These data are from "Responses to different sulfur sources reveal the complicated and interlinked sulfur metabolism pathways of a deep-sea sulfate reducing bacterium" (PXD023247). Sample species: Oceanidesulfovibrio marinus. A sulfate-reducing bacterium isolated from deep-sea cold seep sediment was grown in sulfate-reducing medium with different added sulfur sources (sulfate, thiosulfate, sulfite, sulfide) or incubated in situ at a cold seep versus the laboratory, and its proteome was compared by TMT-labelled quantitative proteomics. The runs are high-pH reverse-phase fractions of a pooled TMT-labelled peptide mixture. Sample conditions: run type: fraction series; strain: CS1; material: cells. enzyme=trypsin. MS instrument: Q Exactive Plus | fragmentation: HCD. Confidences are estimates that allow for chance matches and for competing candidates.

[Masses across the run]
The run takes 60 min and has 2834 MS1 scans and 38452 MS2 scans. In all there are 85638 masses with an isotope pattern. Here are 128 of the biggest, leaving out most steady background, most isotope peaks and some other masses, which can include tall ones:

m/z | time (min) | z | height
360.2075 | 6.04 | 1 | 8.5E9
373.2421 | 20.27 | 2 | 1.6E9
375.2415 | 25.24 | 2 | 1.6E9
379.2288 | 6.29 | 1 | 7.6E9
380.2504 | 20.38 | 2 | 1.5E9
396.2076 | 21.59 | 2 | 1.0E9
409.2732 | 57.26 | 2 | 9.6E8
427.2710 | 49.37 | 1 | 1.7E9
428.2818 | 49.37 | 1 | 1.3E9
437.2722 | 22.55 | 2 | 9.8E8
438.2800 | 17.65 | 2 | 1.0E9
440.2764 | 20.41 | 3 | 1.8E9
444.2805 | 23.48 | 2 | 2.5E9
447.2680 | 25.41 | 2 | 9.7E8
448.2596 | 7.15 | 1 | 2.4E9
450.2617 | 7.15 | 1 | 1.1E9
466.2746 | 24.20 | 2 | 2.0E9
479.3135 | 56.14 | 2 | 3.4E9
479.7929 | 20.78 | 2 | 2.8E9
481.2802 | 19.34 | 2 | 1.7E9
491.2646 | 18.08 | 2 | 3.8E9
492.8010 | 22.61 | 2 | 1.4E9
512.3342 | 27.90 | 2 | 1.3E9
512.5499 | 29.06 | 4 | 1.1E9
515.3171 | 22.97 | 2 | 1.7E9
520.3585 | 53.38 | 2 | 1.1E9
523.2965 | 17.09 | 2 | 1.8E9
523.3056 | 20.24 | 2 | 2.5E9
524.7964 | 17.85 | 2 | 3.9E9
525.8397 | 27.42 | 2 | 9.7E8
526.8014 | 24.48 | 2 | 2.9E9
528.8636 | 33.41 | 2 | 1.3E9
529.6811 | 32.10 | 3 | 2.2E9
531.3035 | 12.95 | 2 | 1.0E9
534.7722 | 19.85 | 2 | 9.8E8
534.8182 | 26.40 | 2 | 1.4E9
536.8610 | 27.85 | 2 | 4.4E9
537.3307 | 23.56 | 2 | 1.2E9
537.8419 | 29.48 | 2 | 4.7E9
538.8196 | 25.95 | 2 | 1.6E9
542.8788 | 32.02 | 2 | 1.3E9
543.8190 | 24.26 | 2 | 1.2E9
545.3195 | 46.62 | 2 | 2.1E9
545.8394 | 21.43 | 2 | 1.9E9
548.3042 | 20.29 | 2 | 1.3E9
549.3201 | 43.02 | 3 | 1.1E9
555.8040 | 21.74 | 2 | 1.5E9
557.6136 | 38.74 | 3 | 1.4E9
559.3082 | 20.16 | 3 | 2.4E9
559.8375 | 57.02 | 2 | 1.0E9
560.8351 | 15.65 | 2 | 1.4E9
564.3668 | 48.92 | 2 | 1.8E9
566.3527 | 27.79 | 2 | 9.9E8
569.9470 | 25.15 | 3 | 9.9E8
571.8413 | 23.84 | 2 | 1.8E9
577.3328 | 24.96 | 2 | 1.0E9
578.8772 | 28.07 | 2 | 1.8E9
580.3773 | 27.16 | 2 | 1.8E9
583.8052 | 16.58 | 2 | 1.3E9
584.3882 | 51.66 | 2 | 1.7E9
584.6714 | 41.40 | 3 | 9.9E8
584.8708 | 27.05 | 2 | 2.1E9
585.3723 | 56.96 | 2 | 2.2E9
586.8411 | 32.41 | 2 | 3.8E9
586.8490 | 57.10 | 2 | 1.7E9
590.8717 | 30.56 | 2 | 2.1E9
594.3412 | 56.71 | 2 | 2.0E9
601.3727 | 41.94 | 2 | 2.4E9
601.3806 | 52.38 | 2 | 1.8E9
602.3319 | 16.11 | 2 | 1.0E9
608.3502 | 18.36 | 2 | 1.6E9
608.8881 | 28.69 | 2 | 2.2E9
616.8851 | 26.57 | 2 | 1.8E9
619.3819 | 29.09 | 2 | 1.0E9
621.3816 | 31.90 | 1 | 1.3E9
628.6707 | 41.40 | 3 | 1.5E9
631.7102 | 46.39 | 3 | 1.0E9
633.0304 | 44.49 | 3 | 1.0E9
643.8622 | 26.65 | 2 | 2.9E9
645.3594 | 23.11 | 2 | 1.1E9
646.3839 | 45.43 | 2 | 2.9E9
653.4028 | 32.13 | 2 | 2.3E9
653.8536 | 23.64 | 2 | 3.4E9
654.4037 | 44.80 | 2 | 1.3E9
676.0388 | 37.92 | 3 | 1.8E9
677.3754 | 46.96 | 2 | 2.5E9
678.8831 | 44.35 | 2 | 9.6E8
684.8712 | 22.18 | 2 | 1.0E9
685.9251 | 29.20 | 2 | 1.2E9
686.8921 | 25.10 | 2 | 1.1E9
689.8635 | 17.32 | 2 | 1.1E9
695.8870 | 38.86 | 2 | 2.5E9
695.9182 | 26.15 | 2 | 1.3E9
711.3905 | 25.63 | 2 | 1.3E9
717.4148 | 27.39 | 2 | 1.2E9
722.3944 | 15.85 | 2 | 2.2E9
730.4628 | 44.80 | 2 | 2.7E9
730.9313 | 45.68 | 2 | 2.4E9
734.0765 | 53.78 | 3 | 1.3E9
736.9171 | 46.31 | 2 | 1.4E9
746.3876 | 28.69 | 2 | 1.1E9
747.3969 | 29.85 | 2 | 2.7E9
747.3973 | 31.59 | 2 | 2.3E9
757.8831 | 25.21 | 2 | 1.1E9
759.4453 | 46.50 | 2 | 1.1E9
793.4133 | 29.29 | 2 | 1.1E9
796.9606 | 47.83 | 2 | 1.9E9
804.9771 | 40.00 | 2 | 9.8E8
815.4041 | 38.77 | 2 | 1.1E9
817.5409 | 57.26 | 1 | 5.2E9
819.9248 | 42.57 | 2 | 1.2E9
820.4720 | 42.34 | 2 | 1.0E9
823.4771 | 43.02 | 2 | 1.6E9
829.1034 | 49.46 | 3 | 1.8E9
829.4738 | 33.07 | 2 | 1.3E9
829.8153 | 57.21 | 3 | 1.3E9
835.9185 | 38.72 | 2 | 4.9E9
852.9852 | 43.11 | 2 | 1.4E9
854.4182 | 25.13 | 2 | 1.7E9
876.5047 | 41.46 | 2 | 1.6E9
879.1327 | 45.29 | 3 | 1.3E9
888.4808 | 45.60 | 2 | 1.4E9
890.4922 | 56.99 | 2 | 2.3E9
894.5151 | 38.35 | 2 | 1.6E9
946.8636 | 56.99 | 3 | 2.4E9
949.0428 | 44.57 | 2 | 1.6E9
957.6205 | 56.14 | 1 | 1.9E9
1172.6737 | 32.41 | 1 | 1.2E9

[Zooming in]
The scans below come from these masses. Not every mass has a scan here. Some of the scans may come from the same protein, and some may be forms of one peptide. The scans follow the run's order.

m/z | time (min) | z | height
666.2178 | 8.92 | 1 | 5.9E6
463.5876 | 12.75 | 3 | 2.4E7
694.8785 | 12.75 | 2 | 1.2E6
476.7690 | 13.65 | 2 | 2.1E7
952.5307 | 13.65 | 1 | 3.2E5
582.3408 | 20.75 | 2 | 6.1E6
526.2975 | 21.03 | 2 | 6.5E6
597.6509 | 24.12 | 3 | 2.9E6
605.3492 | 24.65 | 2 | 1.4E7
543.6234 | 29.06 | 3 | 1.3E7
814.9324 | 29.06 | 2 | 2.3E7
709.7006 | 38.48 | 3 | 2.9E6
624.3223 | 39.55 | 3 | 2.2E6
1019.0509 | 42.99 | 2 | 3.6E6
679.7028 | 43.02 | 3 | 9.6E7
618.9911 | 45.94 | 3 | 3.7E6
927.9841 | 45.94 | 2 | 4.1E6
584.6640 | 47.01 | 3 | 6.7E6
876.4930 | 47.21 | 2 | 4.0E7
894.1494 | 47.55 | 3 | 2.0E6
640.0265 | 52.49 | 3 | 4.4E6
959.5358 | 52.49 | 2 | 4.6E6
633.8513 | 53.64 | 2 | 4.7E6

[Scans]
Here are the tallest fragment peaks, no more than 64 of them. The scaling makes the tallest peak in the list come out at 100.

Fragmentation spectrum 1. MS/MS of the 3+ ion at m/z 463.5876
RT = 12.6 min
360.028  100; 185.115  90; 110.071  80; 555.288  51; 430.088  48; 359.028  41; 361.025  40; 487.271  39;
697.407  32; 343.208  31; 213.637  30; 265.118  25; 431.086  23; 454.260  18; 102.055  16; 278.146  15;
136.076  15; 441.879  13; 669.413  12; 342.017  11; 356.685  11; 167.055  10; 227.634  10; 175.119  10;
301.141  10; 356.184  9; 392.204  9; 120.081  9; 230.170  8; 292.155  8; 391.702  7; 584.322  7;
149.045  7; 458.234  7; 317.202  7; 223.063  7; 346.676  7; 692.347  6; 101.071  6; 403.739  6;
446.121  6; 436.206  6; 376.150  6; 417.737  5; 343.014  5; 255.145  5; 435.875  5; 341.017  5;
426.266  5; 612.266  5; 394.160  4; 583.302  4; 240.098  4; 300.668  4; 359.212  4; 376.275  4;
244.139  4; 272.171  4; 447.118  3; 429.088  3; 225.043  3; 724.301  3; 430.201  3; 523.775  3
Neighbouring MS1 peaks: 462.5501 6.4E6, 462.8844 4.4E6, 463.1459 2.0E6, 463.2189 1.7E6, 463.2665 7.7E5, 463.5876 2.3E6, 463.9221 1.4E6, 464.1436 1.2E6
Ions assigned:
* 175.12 = y1
* 272.17 = y2
* 343.21 = y3
* 458.23 = y4
* 555.29 = y5
* 278.15 = y5^2
* 692.35 = y6
* 346.68 = y6^2
* 359.21 = b1
* 487.27 = b2
* 584.32 = b3
* 697.41 = b4
* 417.74 = b5^2
* 523.78 = b7^2
* 255.15 = y2-NH3
* 669.41 = a4
* 101.07 = imm(Q)
* 102.06 = imm(E)
* 110.07 = imm(H)
* 230.17 = tag ion
Rank 1: [+229.1629]-EQPLHPDAPR - secure
From: Undecaprenyl/decaprenyl-phosphate alpha-N-acetylglucosaminyl 1-phosphate transferase (DQK91_00930, A0A6P1ZLY2)

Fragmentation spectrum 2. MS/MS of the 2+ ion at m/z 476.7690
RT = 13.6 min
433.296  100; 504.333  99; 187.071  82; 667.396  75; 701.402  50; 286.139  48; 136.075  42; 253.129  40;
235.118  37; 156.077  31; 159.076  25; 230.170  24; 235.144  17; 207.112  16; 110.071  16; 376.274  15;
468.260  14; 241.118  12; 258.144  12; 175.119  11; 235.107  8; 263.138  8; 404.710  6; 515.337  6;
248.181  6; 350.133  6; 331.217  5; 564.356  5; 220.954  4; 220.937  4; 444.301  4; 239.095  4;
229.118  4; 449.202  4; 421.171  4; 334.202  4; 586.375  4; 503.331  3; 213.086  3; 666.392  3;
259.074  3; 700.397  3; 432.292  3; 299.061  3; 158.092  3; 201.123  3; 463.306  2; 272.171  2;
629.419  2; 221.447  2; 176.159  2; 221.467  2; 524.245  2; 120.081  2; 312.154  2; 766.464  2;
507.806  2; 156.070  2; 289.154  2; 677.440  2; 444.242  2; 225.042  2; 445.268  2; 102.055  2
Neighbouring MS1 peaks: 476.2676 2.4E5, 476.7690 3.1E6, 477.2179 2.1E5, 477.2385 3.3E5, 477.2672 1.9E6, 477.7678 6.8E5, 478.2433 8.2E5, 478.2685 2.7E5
Ions assigned:
* 376.27 = y1
* 433.30 = y2
* 504.33 = y3
* 667.40 = y4
* 334.20 = y4^2
* 766.46 = y5
* 187.07 = b2
* 286.14 = b3
* 449.20 = b4
* 159.08 = a2
* 258.14 = a3
* 207.11 = internal-YA-CO
* 235.11 = internal-YA
* 235.14 = internal-VY-CO
* 263.14 = internal-VY
* 136.08 = imm(Y)
* 230.17 = tag ion
Rank 1: DAVYAGK[+229.1629] - probable
From: Protease (DQK91_14170, A0A6P1ZHW7)

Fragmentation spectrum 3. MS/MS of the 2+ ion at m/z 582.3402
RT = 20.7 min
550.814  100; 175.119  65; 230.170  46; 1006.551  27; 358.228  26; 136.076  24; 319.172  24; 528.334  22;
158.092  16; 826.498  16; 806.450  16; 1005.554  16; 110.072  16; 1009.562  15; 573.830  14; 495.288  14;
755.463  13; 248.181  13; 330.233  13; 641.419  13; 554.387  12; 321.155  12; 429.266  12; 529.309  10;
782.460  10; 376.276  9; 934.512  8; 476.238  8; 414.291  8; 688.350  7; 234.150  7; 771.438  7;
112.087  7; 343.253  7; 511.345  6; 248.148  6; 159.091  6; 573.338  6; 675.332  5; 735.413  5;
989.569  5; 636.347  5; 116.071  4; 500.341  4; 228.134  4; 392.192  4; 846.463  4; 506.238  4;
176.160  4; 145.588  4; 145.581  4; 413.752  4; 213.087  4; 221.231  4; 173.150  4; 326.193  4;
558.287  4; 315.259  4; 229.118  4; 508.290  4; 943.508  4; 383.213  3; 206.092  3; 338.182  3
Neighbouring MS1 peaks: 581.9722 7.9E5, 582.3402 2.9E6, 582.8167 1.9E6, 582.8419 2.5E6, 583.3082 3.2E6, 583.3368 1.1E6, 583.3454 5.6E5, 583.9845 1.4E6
Ions assigned:
* 175.12 = y1
* 338.18 = y2
* 636.35 = y5
* 735.41 = y6
* 806.45 = y7
* 358.23 = b1
* 429.27 = b2
* 528.33 = b3
* 641.42 = b4
* 755.46 = b5
* 826.50 = b6
* 989.57 = b7
* 158.09 = y1-NH3
* 321.16 = y2-NH3
* 392.19 = y3-NH3
* 506.24 = y4-NH3
* 330.23 = a1
* 500.34 = a3
* 573.34 = precursor-H2O^2
* 573.83 = precursor-NH3^2
* 112.09 = imm(R-NH3)
* 136.08 = imm(Y)
* 230.17 = tag ion
Rank 1: [+229.1629]-QAVINAYR - secure
From: DUF2802 domain-containing protein (DQK91_19710, A0A6P1ZFF8)

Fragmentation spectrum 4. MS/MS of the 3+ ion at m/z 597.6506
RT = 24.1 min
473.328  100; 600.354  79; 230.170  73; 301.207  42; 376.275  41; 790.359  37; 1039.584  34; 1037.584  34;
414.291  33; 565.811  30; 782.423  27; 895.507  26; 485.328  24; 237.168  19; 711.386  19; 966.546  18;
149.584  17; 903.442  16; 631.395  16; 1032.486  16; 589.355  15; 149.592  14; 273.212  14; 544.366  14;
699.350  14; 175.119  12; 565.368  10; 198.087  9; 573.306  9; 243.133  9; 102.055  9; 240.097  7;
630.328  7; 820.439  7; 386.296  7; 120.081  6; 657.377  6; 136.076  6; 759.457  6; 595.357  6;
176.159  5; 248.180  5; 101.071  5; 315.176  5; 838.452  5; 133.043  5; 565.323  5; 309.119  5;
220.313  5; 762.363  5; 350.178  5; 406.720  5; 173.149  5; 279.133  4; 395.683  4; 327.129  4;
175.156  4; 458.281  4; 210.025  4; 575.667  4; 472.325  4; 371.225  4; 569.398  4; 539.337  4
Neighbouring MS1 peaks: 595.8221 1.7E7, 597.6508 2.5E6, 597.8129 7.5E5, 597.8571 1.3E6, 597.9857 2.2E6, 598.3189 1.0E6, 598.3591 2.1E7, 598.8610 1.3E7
Ions assigned:
* 376.28 = y1
* 473.33 = y2
* 237.17 = y2^2
* 544.37 = y3
* 631.40 = y4
* 759.46 = y5
* 458.28 = b2
* 573.31 = b3
* 630.33 = b4
* 790.36 = b5
* 903.44 = b6
* 1032.49 = b7
* 371.23 = y5-H2O^2
* 762.36 = a5
* 101.07 = imm(Q)
* 102.06 = imm(E)
* 133.04 = imm(C(cam))
* 230.17 = tag ion
Rank 1: [+229.1629]-EVDGC[+57.0215]LEQSAPK[+229.1629] - secure
From: B12-binding domain-containing radical SAM protein (DQK91_16255, A0A6P1ZDG2)
Looks chimeric with: [+229.1629]-ALADGYK[+229.1629] [z=2] - b2 414.29, b3 485.33, y2 539.34, b4 600.35, b5 657.38, y4 711.39, y5 782.42, b6 820.44, y6 895.51

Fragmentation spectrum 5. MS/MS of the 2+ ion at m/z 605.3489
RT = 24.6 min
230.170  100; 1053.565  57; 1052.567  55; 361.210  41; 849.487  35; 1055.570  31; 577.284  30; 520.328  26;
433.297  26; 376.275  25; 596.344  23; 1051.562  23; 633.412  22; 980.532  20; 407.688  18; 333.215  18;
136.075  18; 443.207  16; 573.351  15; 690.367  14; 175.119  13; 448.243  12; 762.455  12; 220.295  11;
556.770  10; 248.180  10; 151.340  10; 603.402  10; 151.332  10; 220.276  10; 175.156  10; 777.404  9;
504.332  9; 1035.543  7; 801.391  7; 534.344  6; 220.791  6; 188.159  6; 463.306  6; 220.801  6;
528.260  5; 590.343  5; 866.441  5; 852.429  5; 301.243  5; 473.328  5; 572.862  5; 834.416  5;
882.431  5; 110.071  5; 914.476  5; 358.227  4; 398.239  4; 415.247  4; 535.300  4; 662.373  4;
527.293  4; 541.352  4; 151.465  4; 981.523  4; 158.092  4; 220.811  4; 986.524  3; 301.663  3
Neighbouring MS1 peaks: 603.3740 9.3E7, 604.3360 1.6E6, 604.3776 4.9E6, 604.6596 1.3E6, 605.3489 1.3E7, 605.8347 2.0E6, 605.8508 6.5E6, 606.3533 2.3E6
Ions assigned:
* 376.28 = y1
* 433.30 = y2
* 520.33 = y3
* 633.41 = y4
* 762.46 = y5
* 849.49 = y6
* 361.21 = b1
* 448.24 = b2
* 577.28 = b3
* 690.37 = b4
* 777.40 = b5
* 834.42 = b6
* 333.22 = a1
* 662.37 = a4
* 596.34 = precursor-H2O^2
* 230.17 = tag ion
Rank 1: [+229.1629]-MSELSGK[+229.1629] - secure
From: Protease (DQK91_14170, A0A6P1ZHW7)

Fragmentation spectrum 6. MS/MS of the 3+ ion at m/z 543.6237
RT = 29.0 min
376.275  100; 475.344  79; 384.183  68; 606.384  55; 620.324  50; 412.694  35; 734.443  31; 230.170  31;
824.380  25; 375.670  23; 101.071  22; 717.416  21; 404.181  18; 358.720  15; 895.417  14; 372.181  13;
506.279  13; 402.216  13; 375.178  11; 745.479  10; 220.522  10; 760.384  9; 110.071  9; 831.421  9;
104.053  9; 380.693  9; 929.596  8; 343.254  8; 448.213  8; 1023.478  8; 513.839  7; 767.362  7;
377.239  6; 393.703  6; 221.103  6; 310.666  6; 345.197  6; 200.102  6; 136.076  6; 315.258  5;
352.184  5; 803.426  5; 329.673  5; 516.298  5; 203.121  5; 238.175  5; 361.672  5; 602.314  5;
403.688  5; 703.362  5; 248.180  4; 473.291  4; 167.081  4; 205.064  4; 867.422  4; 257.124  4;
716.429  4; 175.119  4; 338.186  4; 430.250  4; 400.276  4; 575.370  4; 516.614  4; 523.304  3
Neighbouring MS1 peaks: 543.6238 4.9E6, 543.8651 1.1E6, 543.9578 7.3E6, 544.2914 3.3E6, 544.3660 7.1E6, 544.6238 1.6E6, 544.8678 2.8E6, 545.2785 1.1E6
Ions assigned:
* 376.28 = y1
* 475.34 = y2
* 238.18 = y2^2
* 606.38 = y3
* 734.44 = y4
* 377.24 = b1
* 506.28 = b2
* 620.32 = b3
* 767.36 = b4
* 824.38 = b5
* 895.42 = b6
* 1023.48 = b7
* 716.43 = y4-H2O
* 717.42 = y4-NH3
* 602.31 = b3-H2O
* 703.36 = b4-CH4SO
* 760.38 = b5-CH4SO
* 831.42 = b6-CH4SO
* 867.42 = a6
* 200.10 = internal-AQ
* 205.06 = internal-M[+15.9949]G
* 257.12 = internal-GAQ
* 101.07 = imm(Q)
* 104.05 = imm(M)
* 230.17 = tag ion
Rank 1: [+229.1629]-FENM[+15.9949]GAQMVK[+229.1629] - secure
From: Chaperonin GroEL (groL, A0A6P1ZMB9)

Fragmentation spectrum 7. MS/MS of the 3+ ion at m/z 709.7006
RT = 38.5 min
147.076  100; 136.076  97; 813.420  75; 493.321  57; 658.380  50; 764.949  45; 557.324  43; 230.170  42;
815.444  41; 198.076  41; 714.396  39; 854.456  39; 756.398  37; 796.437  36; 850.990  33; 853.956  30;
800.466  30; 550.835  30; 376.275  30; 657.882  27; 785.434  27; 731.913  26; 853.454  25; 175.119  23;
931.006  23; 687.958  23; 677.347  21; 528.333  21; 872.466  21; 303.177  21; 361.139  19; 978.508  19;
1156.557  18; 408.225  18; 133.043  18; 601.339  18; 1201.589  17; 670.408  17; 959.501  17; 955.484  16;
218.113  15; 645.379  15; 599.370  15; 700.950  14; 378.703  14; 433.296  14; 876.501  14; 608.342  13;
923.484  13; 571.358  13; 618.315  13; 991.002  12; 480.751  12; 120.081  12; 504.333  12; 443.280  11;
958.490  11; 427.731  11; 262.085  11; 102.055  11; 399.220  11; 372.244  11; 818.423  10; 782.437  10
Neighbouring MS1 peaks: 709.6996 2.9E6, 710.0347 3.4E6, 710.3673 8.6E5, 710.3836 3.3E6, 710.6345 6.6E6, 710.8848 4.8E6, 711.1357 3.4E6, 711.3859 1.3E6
Ions assigned:
* 147.08 = y1
* 218.11 = y2
* 601.34 = b3
* 958.49 = b6
* 658.38 = b7^2
* 731.91 = b8^2
* 796.44 = b9^2
* 853.45 = b10^2
* 955.48 = b12^2
* 991.00 = b13^2
* 102.06 = imm(E)
* 120.08 = imm(F)
* 230.17 = tag ion
* 853.96 = b10^2 iso1
* 854.46 = b10^2 iso2
Rank 1: [+229.1629]-EIELEDK[+229.1629]FENM[+15.9949]GAQ - probable
From: Chaperonin GroEL (groL, A0A6P1ZMB9)

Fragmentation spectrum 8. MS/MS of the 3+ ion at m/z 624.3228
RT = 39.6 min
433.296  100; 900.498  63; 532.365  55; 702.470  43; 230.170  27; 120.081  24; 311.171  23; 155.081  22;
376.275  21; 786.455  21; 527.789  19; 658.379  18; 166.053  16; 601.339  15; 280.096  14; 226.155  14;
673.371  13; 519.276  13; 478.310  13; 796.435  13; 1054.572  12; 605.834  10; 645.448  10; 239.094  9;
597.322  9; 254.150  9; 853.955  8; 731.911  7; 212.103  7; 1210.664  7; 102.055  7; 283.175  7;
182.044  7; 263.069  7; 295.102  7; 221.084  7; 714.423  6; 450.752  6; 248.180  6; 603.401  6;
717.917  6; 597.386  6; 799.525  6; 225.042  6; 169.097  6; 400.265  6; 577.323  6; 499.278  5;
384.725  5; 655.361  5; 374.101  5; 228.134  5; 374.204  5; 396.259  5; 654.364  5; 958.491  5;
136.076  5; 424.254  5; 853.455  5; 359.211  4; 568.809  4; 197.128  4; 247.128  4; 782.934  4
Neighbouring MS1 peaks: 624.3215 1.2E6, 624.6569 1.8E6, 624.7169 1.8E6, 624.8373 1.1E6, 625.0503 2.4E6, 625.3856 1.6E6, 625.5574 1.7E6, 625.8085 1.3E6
Relative to scan 7, this peptide measures about 256.13 Da lighter. The peaks in common include scan 7's b3, b6, b7^2, b8^2, b9^2 and b10^2.
Ions assigned:
* 166.05 = y1
* 280.10 = y2
* 359.21 = b1
* 601.34 = b3
* 714.42 = b4
* 958.49 = b6
* 658.38 = b7^2
* 731.91 = b8^2
* 796.44 = b9^2
* 853.46 = b10^2
* 263.07 = y2-NH3
* 102.06 = imm(E)
* 120.08 = imm(F)
* 230.17 = tag ion
* 853.96 = b10^2 iso1
Rank 1: [+229.1629]-EIELEDK[+229.1629]FENM[+15.9949] - secure
From: Chaperonin GroEL (groL, A0A6P1ZMB9)

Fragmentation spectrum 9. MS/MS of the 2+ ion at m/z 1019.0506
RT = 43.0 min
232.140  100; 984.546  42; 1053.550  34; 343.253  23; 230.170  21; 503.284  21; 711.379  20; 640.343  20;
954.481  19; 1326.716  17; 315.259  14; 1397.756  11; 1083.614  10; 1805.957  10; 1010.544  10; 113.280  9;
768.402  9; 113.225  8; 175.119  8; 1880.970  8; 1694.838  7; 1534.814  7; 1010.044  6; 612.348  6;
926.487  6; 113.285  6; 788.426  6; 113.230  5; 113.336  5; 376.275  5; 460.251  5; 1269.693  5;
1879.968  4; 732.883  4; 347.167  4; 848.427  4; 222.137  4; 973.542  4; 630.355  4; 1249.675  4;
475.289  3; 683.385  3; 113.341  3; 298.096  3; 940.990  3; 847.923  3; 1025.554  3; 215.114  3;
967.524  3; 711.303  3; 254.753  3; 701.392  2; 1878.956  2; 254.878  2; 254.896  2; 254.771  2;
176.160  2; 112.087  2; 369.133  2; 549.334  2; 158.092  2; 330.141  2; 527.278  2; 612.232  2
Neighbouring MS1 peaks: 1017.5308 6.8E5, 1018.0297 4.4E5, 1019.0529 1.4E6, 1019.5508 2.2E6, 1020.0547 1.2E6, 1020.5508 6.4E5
Ions assigned:
* 175.12 = y1
* 232.14 = y2
* 347.17 = y3
* 460.25 = y4
* 630.36 = y6
* 701.39 = y7
* 788.43 = y8
* 984.55 = y10
* 1083.61 = y11
* 1269.69 = y12
* 1326.72 = y13
* 1397.76 = y14
* 1534.81 = y15
* 1694.84 = y16
* 847.92 = y16^2
* 343.25 = b1
* 503.28 = b2
* 640.34 = b3
* 711.38 = b4
* 768.40 = b5
* 954.48 = b6
* 1053.55 = b7
* 1249.68 = b9
* 732.88 = b12^2
* 1805.96 = b15
* 158.09 = y1-NH3
* 215.11 = y2-NH3
* 330.14 = y3-NH3
* 683.39 = y7-H2O
* 967.52 = y10-NH3
* 315.26 = a1
* 475.29 = a2
* 612.35 = a3
* 926.49 = a6
* 1025.55 = a7
* 1010.04 = precursor-H2O^2
* 298.10 = internal-C[+57.0215]H
* 369.13 = internal-C[+57.0215]HA
* 112.09 = imm(R-NH3)
* 230.17 = tag ion
* 848.43 = y16^2 iso1
* 1010.54 = precursor-H2O^2 iso1
Rank 1: [+229.1629]-IC[+57.0215]HAGWVPVSAGILDGR - secure
From: Protease (DQK91_14170, A0A6P1ZHW7)

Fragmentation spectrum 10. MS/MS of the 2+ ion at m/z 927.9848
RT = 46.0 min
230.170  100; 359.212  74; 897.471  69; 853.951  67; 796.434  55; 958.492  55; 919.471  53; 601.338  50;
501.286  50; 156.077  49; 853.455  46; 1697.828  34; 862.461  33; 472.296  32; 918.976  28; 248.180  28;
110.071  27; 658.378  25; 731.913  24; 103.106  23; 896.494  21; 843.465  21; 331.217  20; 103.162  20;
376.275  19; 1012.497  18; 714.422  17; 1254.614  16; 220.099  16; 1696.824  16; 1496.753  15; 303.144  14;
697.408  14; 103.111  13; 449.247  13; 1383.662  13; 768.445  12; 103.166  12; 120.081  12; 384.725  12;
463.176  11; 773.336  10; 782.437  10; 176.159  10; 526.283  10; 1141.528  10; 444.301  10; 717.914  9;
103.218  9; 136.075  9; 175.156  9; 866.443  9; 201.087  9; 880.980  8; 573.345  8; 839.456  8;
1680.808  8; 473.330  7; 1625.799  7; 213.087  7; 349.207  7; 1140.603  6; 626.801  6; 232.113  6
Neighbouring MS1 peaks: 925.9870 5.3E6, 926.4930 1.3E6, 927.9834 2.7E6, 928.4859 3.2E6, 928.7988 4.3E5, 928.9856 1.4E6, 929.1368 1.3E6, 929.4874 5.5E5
Relative to scan 8, this peptide measures about 15.99 Da lighter. Shared peaks include that scan's b1, b3, b4, b6, b7^2, b8^2, b9^2 and b10^2.
Ions assigned:
* 897.47 = y5
* 1012.50 = y6
* 1141.53 = y7
* 1254.61 = y8
* 1383.66 = y9
* 1496.75 = y10
* 359.21 = b1
* 472.30 = b2
* 601.34 = b3
* 714.42 = b4
* 843.47 = b5
* 958.49 = b6
* 658.38 = b7^2
* 731.91 = b8^2
* 796.43 = b9^2
* 853.46 = b10^2
* 331.22 = a1
* 444.30 = a2
* 573.35 = a3
* 918.98 = precursor-H2O^2
* 919.47 = precursor-NH3^2
* 120.08 = imm(F)
* 230.17 = tag ion
* 853.95 = b10^2 iso1
Rank 1: [+229.1629]-EIELEDK[+229.1629]FENM - secure
From: Chaperonin GroEL (groL, A0A6P1ZMB9)

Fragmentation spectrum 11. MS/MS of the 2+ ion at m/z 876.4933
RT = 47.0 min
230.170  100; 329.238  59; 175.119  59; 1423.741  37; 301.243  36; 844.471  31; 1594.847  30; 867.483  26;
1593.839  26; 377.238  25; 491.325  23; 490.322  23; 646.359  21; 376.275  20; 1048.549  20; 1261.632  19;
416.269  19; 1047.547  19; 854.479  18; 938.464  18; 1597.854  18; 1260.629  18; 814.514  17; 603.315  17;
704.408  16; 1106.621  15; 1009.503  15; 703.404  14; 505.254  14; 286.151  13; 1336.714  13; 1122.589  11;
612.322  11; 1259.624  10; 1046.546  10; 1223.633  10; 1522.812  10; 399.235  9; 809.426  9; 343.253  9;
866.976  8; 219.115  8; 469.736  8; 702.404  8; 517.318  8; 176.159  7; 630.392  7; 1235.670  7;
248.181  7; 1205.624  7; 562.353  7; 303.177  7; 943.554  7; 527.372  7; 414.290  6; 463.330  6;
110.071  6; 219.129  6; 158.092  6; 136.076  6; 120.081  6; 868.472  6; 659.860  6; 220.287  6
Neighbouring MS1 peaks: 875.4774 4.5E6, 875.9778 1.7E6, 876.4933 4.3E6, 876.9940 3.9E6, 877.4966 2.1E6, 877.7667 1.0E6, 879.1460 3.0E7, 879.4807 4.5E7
Ions assigned:
* 175.12 = y1
* 303.18 = y2
* 630.39 = y5
* 814.51 = y7
* 943.55 = y8
* 1106.62 = y9
* 1235.67 = y10
* 1423.74 = y12
* 329.24 = b1
* 416.27 = b2
* 517.32 = b3
* 646.36 = b4
* 809.43 = b5
* 938.46 = b6
* 1009.50 = b7
* 1122.59 = b8
* 1223.63 = b9
* 1336.71 = b10
* 158.09 = y1-NH3
* 286.15 = y2-NH3
* 399.24 = y3-NH3
* 1205.62 = b9-H2O
* 301.24 = a1
* 867.48 = precursor-H2O^2
* 136.08 = imm(Y)
* 230.17 = tag ion
Rank 1: [+229.1629]-VSTEYEALTLLQR - secure
From: Undecaprenyl/decaprenyl-phosphate alpha-N-acetylglucosaminyl 1-phosphate transferase (DQK91_00930, A0A6P1ZLY2)

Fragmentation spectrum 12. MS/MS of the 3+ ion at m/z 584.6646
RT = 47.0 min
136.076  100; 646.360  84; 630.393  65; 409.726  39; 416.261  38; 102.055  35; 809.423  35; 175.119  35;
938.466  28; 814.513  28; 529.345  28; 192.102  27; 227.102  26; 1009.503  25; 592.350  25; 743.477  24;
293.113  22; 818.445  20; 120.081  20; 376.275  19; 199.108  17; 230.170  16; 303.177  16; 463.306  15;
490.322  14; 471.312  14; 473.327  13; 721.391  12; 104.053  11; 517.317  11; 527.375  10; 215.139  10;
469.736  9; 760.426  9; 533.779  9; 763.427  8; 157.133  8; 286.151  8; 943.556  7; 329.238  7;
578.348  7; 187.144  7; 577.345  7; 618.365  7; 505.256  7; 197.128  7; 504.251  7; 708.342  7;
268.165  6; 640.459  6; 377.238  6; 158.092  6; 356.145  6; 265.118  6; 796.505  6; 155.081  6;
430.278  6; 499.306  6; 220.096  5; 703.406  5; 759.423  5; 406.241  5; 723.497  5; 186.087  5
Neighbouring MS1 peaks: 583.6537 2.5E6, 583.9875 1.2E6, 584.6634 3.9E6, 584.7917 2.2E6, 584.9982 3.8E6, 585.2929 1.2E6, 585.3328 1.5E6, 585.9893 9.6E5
The same neutral mass as scan 11, in a different charge state and at about the same time. Shared peaks include that scan's b5, b6, b7, y1, y2, y5, y7 and y8.
Ions assigned:
* 175.12 = y1
* 303.18 = y2
* 416.26 = y3
* 529.35 = y4
* 630.39 = y5
* 743.48 = y6
* 814.51 = y7
* 943.56 = y8
* 329.24 = b1
* 517.32 = b3
* 646.36 = b4
* 809.42 = b5
* 938.47 = b6
* 1009.50 = b7
* 158.09 = y1-NH3
* 286.15 = y2-NH3
* 796.51 = y7-H2O
* 499.31 = b3-H2O
* 618.37 = a4
* 187.14 = internal-LT-CO
* 197.13 = internal-LT-H2O
* 215.14 = internal-LT
* 265.12 = internal-EY-CO
* 293.11 = internal-EY
* 102.06 = imm(E)
* 136.08 = imm(Y)
* 230.17 = tag ion
Rank 1: [+229.1629]-VSTEYEALTLLQR - secure
From: Undecaprenyl/decaprenyl-phosphate alpha-N-acetylglucosaminyl 1-phosphate transferase (DQK91_00930, A0A6P1ZLY2)
Looks chimeric with: [+229.1629]-IAIITVSDGFGQSGR [z=3] - y5 504.25, b3 527.38, b4 640.46, y7 708.34

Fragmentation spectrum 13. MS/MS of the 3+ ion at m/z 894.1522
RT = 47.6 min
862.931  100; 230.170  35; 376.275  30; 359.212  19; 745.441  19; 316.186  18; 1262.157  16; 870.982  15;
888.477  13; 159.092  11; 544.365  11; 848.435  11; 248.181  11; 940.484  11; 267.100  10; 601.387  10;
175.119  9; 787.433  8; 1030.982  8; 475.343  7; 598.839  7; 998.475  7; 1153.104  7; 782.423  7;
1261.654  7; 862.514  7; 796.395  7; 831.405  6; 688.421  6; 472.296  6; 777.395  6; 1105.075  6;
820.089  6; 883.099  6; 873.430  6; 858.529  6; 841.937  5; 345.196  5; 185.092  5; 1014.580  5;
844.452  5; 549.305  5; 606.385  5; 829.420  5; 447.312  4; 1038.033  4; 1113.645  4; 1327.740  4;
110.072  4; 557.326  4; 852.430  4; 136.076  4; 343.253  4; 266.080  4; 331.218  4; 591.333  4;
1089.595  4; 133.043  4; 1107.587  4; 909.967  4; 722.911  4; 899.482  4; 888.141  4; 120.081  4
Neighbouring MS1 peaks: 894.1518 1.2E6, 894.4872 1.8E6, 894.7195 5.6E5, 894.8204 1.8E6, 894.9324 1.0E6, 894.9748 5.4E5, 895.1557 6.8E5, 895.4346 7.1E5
Ions assigned:
* 376.28 = y1
* 475.34 = y2
* 606.39 = y3
* 862.51 = y6
* 1107.59 = y8
* 870.98 = y11^2
* 1105.08 = y15^2
* 359.21 = b1
* 472.30 = b2
* 940.48 = b6
* 722.91 = b8^2
* 787.43 = b9^2
* 844.45 = b10^2
* 909.97 = b11^2
* 1038.03 = b14^2
* 1153.10 = b16^2
* 331.22 = a1
* 888.14 = precursor-H2O^3
* 888.48 = precursor-NH3^3
* 120.08 = imm(F)
* 230.17 = tag ion
Rank 1: [+229.1629]-EIELED[-18.0106]K[+229.1629]FENMGAQMVK[+229.1629] - uncertain; alternatively [+229.1629]-EIE[-18.0106]LEDK[+229.1629]FENMGAQMVK[+229.1629] - outside chance; alternatively [+229.1629]-EIELE[-18.0106]DK[+229.1629]FENMGAQMVK[+229.1629] - outside chance
Same sequence; the site is what is uncertain.
From: Chaperonin GroEL (groL, A0A6P1ZMB9)

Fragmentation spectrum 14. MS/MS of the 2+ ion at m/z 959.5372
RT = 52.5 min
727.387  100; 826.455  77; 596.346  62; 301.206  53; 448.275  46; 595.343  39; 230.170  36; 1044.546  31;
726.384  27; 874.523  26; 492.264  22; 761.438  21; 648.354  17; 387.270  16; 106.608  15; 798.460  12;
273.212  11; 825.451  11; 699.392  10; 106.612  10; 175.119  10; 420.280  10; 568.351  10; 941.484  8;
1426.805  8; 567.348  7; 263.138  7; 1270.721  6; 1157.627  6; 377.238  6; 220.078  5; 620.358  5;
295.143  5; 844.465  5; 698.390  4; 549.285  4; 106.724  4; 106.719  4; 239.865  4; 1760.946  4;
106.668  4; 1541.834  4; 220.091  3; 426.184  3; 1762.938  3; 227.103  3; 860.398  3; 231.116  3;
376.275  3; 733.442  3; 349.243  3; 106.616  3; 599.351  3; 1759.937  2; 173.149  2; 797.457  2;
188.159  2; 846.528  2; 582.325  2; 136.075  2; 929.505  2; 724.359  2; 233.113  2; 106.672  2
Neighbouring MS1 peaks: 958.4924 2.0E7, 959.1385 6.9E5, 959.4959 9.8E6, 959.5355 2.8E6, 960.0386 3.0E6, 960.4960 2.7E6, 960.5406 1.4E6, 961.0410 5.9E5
Ions assigned:
* 175.12 = y1
* 387.27 = y3
* 599.35 = y5
* 1044.55 = y10
* 1157.63 = y11
* 1270.72 = y12
* 1426.81 = y14
* 1541.83 = y15
* 377.24 = b1
* 492.26 = b2
* 549.29 = b3
* 648.35 = b4
* 761.44 = b5
* 874.52 = b6
* 582.33 = y5-NH3
* 349.24 = a1
* 620.36 = a4
* 733.44 = a5
* 846.53 = a6
* 136.08 = imm(Y)
* 230.17 = tag ion
Rank 1: [+229.1629]-FDGVIIPGGYAPDIVR - secure
From: Protease (DQK91_14170, A0A6P1ZHW7)

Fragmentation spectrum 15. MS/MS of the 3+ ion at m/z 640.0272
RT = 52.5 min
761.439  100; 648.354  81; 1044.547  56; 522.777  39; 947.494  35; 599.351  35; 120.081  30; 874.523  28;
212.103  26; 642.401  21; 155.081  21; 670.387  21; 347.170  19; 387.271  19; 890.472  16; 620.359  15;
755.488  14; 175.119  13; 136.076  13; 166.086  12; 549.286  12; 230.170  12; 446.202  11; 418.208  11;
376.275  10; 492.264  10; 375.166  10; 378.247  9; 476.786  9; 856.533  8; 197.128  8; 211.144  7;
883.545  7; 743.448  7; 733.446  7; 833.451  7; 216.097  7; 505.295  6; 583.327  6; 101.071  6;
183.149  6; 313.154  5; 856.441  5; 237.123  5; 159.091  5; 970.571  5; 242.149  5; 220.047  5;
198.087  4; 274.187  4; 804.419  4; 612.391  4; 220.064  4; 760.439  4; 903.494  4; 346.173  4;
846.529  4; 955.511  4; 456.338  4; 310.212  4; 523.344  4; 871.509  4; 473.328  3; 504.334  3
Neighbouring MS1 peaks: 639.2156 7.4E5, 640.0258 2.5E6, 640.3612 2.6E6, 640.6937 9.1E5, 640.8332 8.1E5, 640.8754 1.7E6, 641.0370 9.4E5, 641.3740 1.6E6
The same neutral mass as scan 14, in a different charge state and at about the same time. Shared peaks include scan 14's b3, b4, b5, b6, y1, y3, y5 and y10.
Ions assigned:
* 175.12 = y1
* 274.19 = y2
* 387.27 = y3
* 599.35 = y5
* 670.39 = y6
* 833.45 = y7
* 890.47 = y8
* 947.49 = y9
* 1044.55 = y10
* 522.78 = y10^2
* 492.26 = b2
* 549.29 = b3
* 648.35 = b4
* 761.44 = b5
* 874.52 = b6
* 620.36 = a4
* 733.45 = a5
* 846.53 = a6
* 155.08 = internal-PG
* 183.15 = internal-IP-CO
* 211.14 = internal-IP
* 212.10 = internal-PGG
* 375.17 = internal-PGGY
* 446.20 = internal-PGGYA
* 120.08 = imm(F)
* 136.08 = imm(Y)
* 230.17 = tag ion
Rank 1: [+229.1629]-FDGVIIPGGYAPDIVR - secure
From: Protease (DQK91_14170, A0A6P1ZHW7)

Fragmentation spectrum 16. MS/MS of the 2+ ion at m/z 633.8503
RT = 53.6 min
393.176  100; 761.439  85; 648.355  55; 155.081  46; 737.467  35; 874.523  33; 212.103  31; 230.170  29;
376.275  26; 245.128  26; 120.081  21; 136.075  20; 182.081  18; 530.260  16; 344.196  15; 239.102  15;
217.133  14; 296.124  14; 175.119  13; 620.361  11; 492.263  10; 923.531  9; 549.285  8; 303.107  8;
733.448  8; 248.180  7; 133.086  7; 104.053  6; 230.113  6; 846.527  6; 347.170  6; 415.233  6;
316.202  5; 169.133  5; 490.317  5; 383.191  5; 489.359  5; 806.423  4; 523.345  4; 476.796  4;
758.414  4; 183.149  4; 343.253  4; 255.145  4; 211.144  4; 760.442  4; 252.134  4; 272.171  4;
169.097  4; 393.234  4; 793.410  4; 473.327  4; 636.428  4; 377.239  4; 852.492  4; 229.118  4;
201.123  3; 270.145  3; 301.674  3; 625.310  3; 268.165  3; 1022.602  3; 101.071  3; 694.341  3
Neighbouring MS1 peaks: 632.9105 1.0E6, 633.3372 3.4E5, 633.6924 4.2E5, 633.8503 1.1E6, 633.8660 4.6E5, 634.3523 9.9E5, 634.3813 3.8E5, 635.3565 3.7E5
Relative to scan 15, this peptide measures about 651.37 Da lighter. Recurring here: scan 15's b2, b3, b4, b5 and b6. Moved by the same mass: scan 15's y7 to 182.08 (y1 here), y8 to 239.10 (y2 here), y9 to 296.12 (y3 here), y10 to 393.18 (y4 here).
Ions assigned:
* 182.08 = y1
* 239.10 = y2
* 296.12 = y3
* 393.18 = y4
* 377.24 = b1
* 492.26 = b2
* 549.29 = b3
* 648.36 = b4
* 761.44 = b5
* 874.52 = b6
* 620.36 = a4
* 733.45 = a5
* 846.53 = a6
* 155.08 = internal-PG
* 183.15 = internal-IP-CO
* 211.14 = internal-IP
* 212.10 = internal-PGG
* 268.17 = internal-IPG
* 120.08 = imm(F)
* 136.08 = imm(Y)
* 230.17 = tag ion
Rank 1: [+229.1629]-FDGVIIPGGY - secure
From: Protease (DQK91_14170, A0A6P1ZHW7)

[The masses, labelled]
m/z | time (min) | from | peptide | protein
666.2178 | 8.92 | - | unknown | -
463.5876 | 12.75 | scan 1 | [+229.1629]-EQPLHPDAPR | Undecaprenyl/decaprenyl-phosphate alpha-N-acetylglucosaminyl 1-phosphate transferase (A0A6P1ZLY2)
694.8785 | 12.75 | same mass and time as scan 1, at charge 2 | [+229.1629]-EQPLHPDAPR | Undecaprenyl/decaprenyl-phosphate alpha-N-acetylglucosaminyl 1-phosphate transferase (A0A6P1ZLY2)
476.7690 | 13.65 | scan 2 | DAVYAGK[+229.1629] | Protease (A0A6P1ZHW7)
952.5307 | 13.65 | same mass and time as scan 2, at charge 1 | DAVYAGK[+229.1629] | Protease (A0A6P1ZHW7)
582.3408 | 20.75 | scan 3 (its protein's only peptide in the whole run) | [+229.1629]-QAVINAYR | DUF2802 domain-containing protein (A0A6P1ZFF8) (rests on one peptide)
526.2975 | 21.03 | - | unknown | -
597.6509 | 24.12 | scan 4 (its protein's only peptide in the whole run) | [+229.1629]-EVDGC[+57.0215]LEQSAPK[+229.1629] | B12-binding domain-containing radical SAM protein (A0A6P1ZDG2) (rests on one peptide)
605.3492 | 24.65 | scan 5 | [+229.1629]-MSELSGK[+229.1629] | Protease (A0A6P1ZHW7)
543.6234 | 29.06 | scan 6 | [+229.1629]-FENM[+15.9949]GAQMVK[+229.1629] | groL
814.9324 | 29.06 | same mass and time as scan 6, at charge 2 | [+229.1629]-FENM[+15.9949]GAQMVK[+229.1629] | groL
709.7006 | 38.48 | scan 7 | [+229.1629]-EIELEDK[+229.1629]FENM[+15.9949]GAQ | groL
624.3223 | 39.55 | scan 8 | [+229.1629]-EIELEDK[+229.1629]FENM[+15.9949] | groL
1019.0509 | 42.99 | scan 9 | [+229.1629]-IC[+57.0215]HAGWVPVSAGILDGR | Protease (A0A6P1ZHW7)
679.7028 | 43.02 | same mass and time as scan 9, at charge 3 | [+229.1629]-IC[+57.0215]HAGWVPVSAGILDGR | Protease (A0A6P1ZHW7)
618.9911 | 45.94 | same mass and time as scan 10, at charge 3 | [+229.1629]-EIELEDK[+229.1629]FENM | groL
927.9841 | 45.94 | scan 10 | [+229.1629]-EIELEDK[+229.1629]FENM | groL
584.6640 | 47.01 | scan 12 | [+229.1629]-VSTEYEALTLLQR | Undecaprenyl/decaprenyl-phosphate alpha-N-acetylglucosaminyl 1-phosphate transferase (A0A6P1ZLY2)
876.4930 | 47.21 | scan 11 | [+229.1629]-VSTEYEALTLLQR | Undecaprenyl/decaprenyl-phosphate alpha-N-acetylglucosaminyl 1-phosphate transferase (A0A6P1ZLY2)
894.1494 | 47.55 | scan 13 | [+229.1629]-EIELED[-18.0106]K[+229.1629]FENMGAQMVK[+229.1629] (site uncertain) | groL
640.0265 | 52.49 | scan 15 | [+229.1629]-FDGVIIPGGYAPDIVR | Protease (A0A6P1ZHW7)
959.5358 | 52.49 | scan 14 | [+229.1629]-FDGVIIPGGYAPDIVR | Protease (A0A6P1ZHW7)
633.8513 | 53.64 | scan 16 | [+229.1629]-FDGVIIPGGY | Protease (A0A6P1ZHW7)

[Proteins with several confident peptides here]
- Scans 1, 11 and 12: 2 peptides of Undecaprenyl/decaprenyl-phosphate alpha-N-acetylglucosaminyl 1-phosphate transferase (DQK91_00930, A0A6P1ZLY2). These scans cover residues 390-402 and 427-436 of its 487 residues.
- Scans 2, 5, 9, 14, 15 and 16: 5 peptides of Protease (DQK91_14170, A0A6P1ZHW7). These scans cover residues 1-7, 44-50, 69-84 and 106-122 of its 174 residues.
- Scans 6, 7, 8, 10 and 13: 4 peptides of Chaperonin GroEL (groL, A0A6P1ZMB9). These scans cover residues 58-74 of its 548 residues.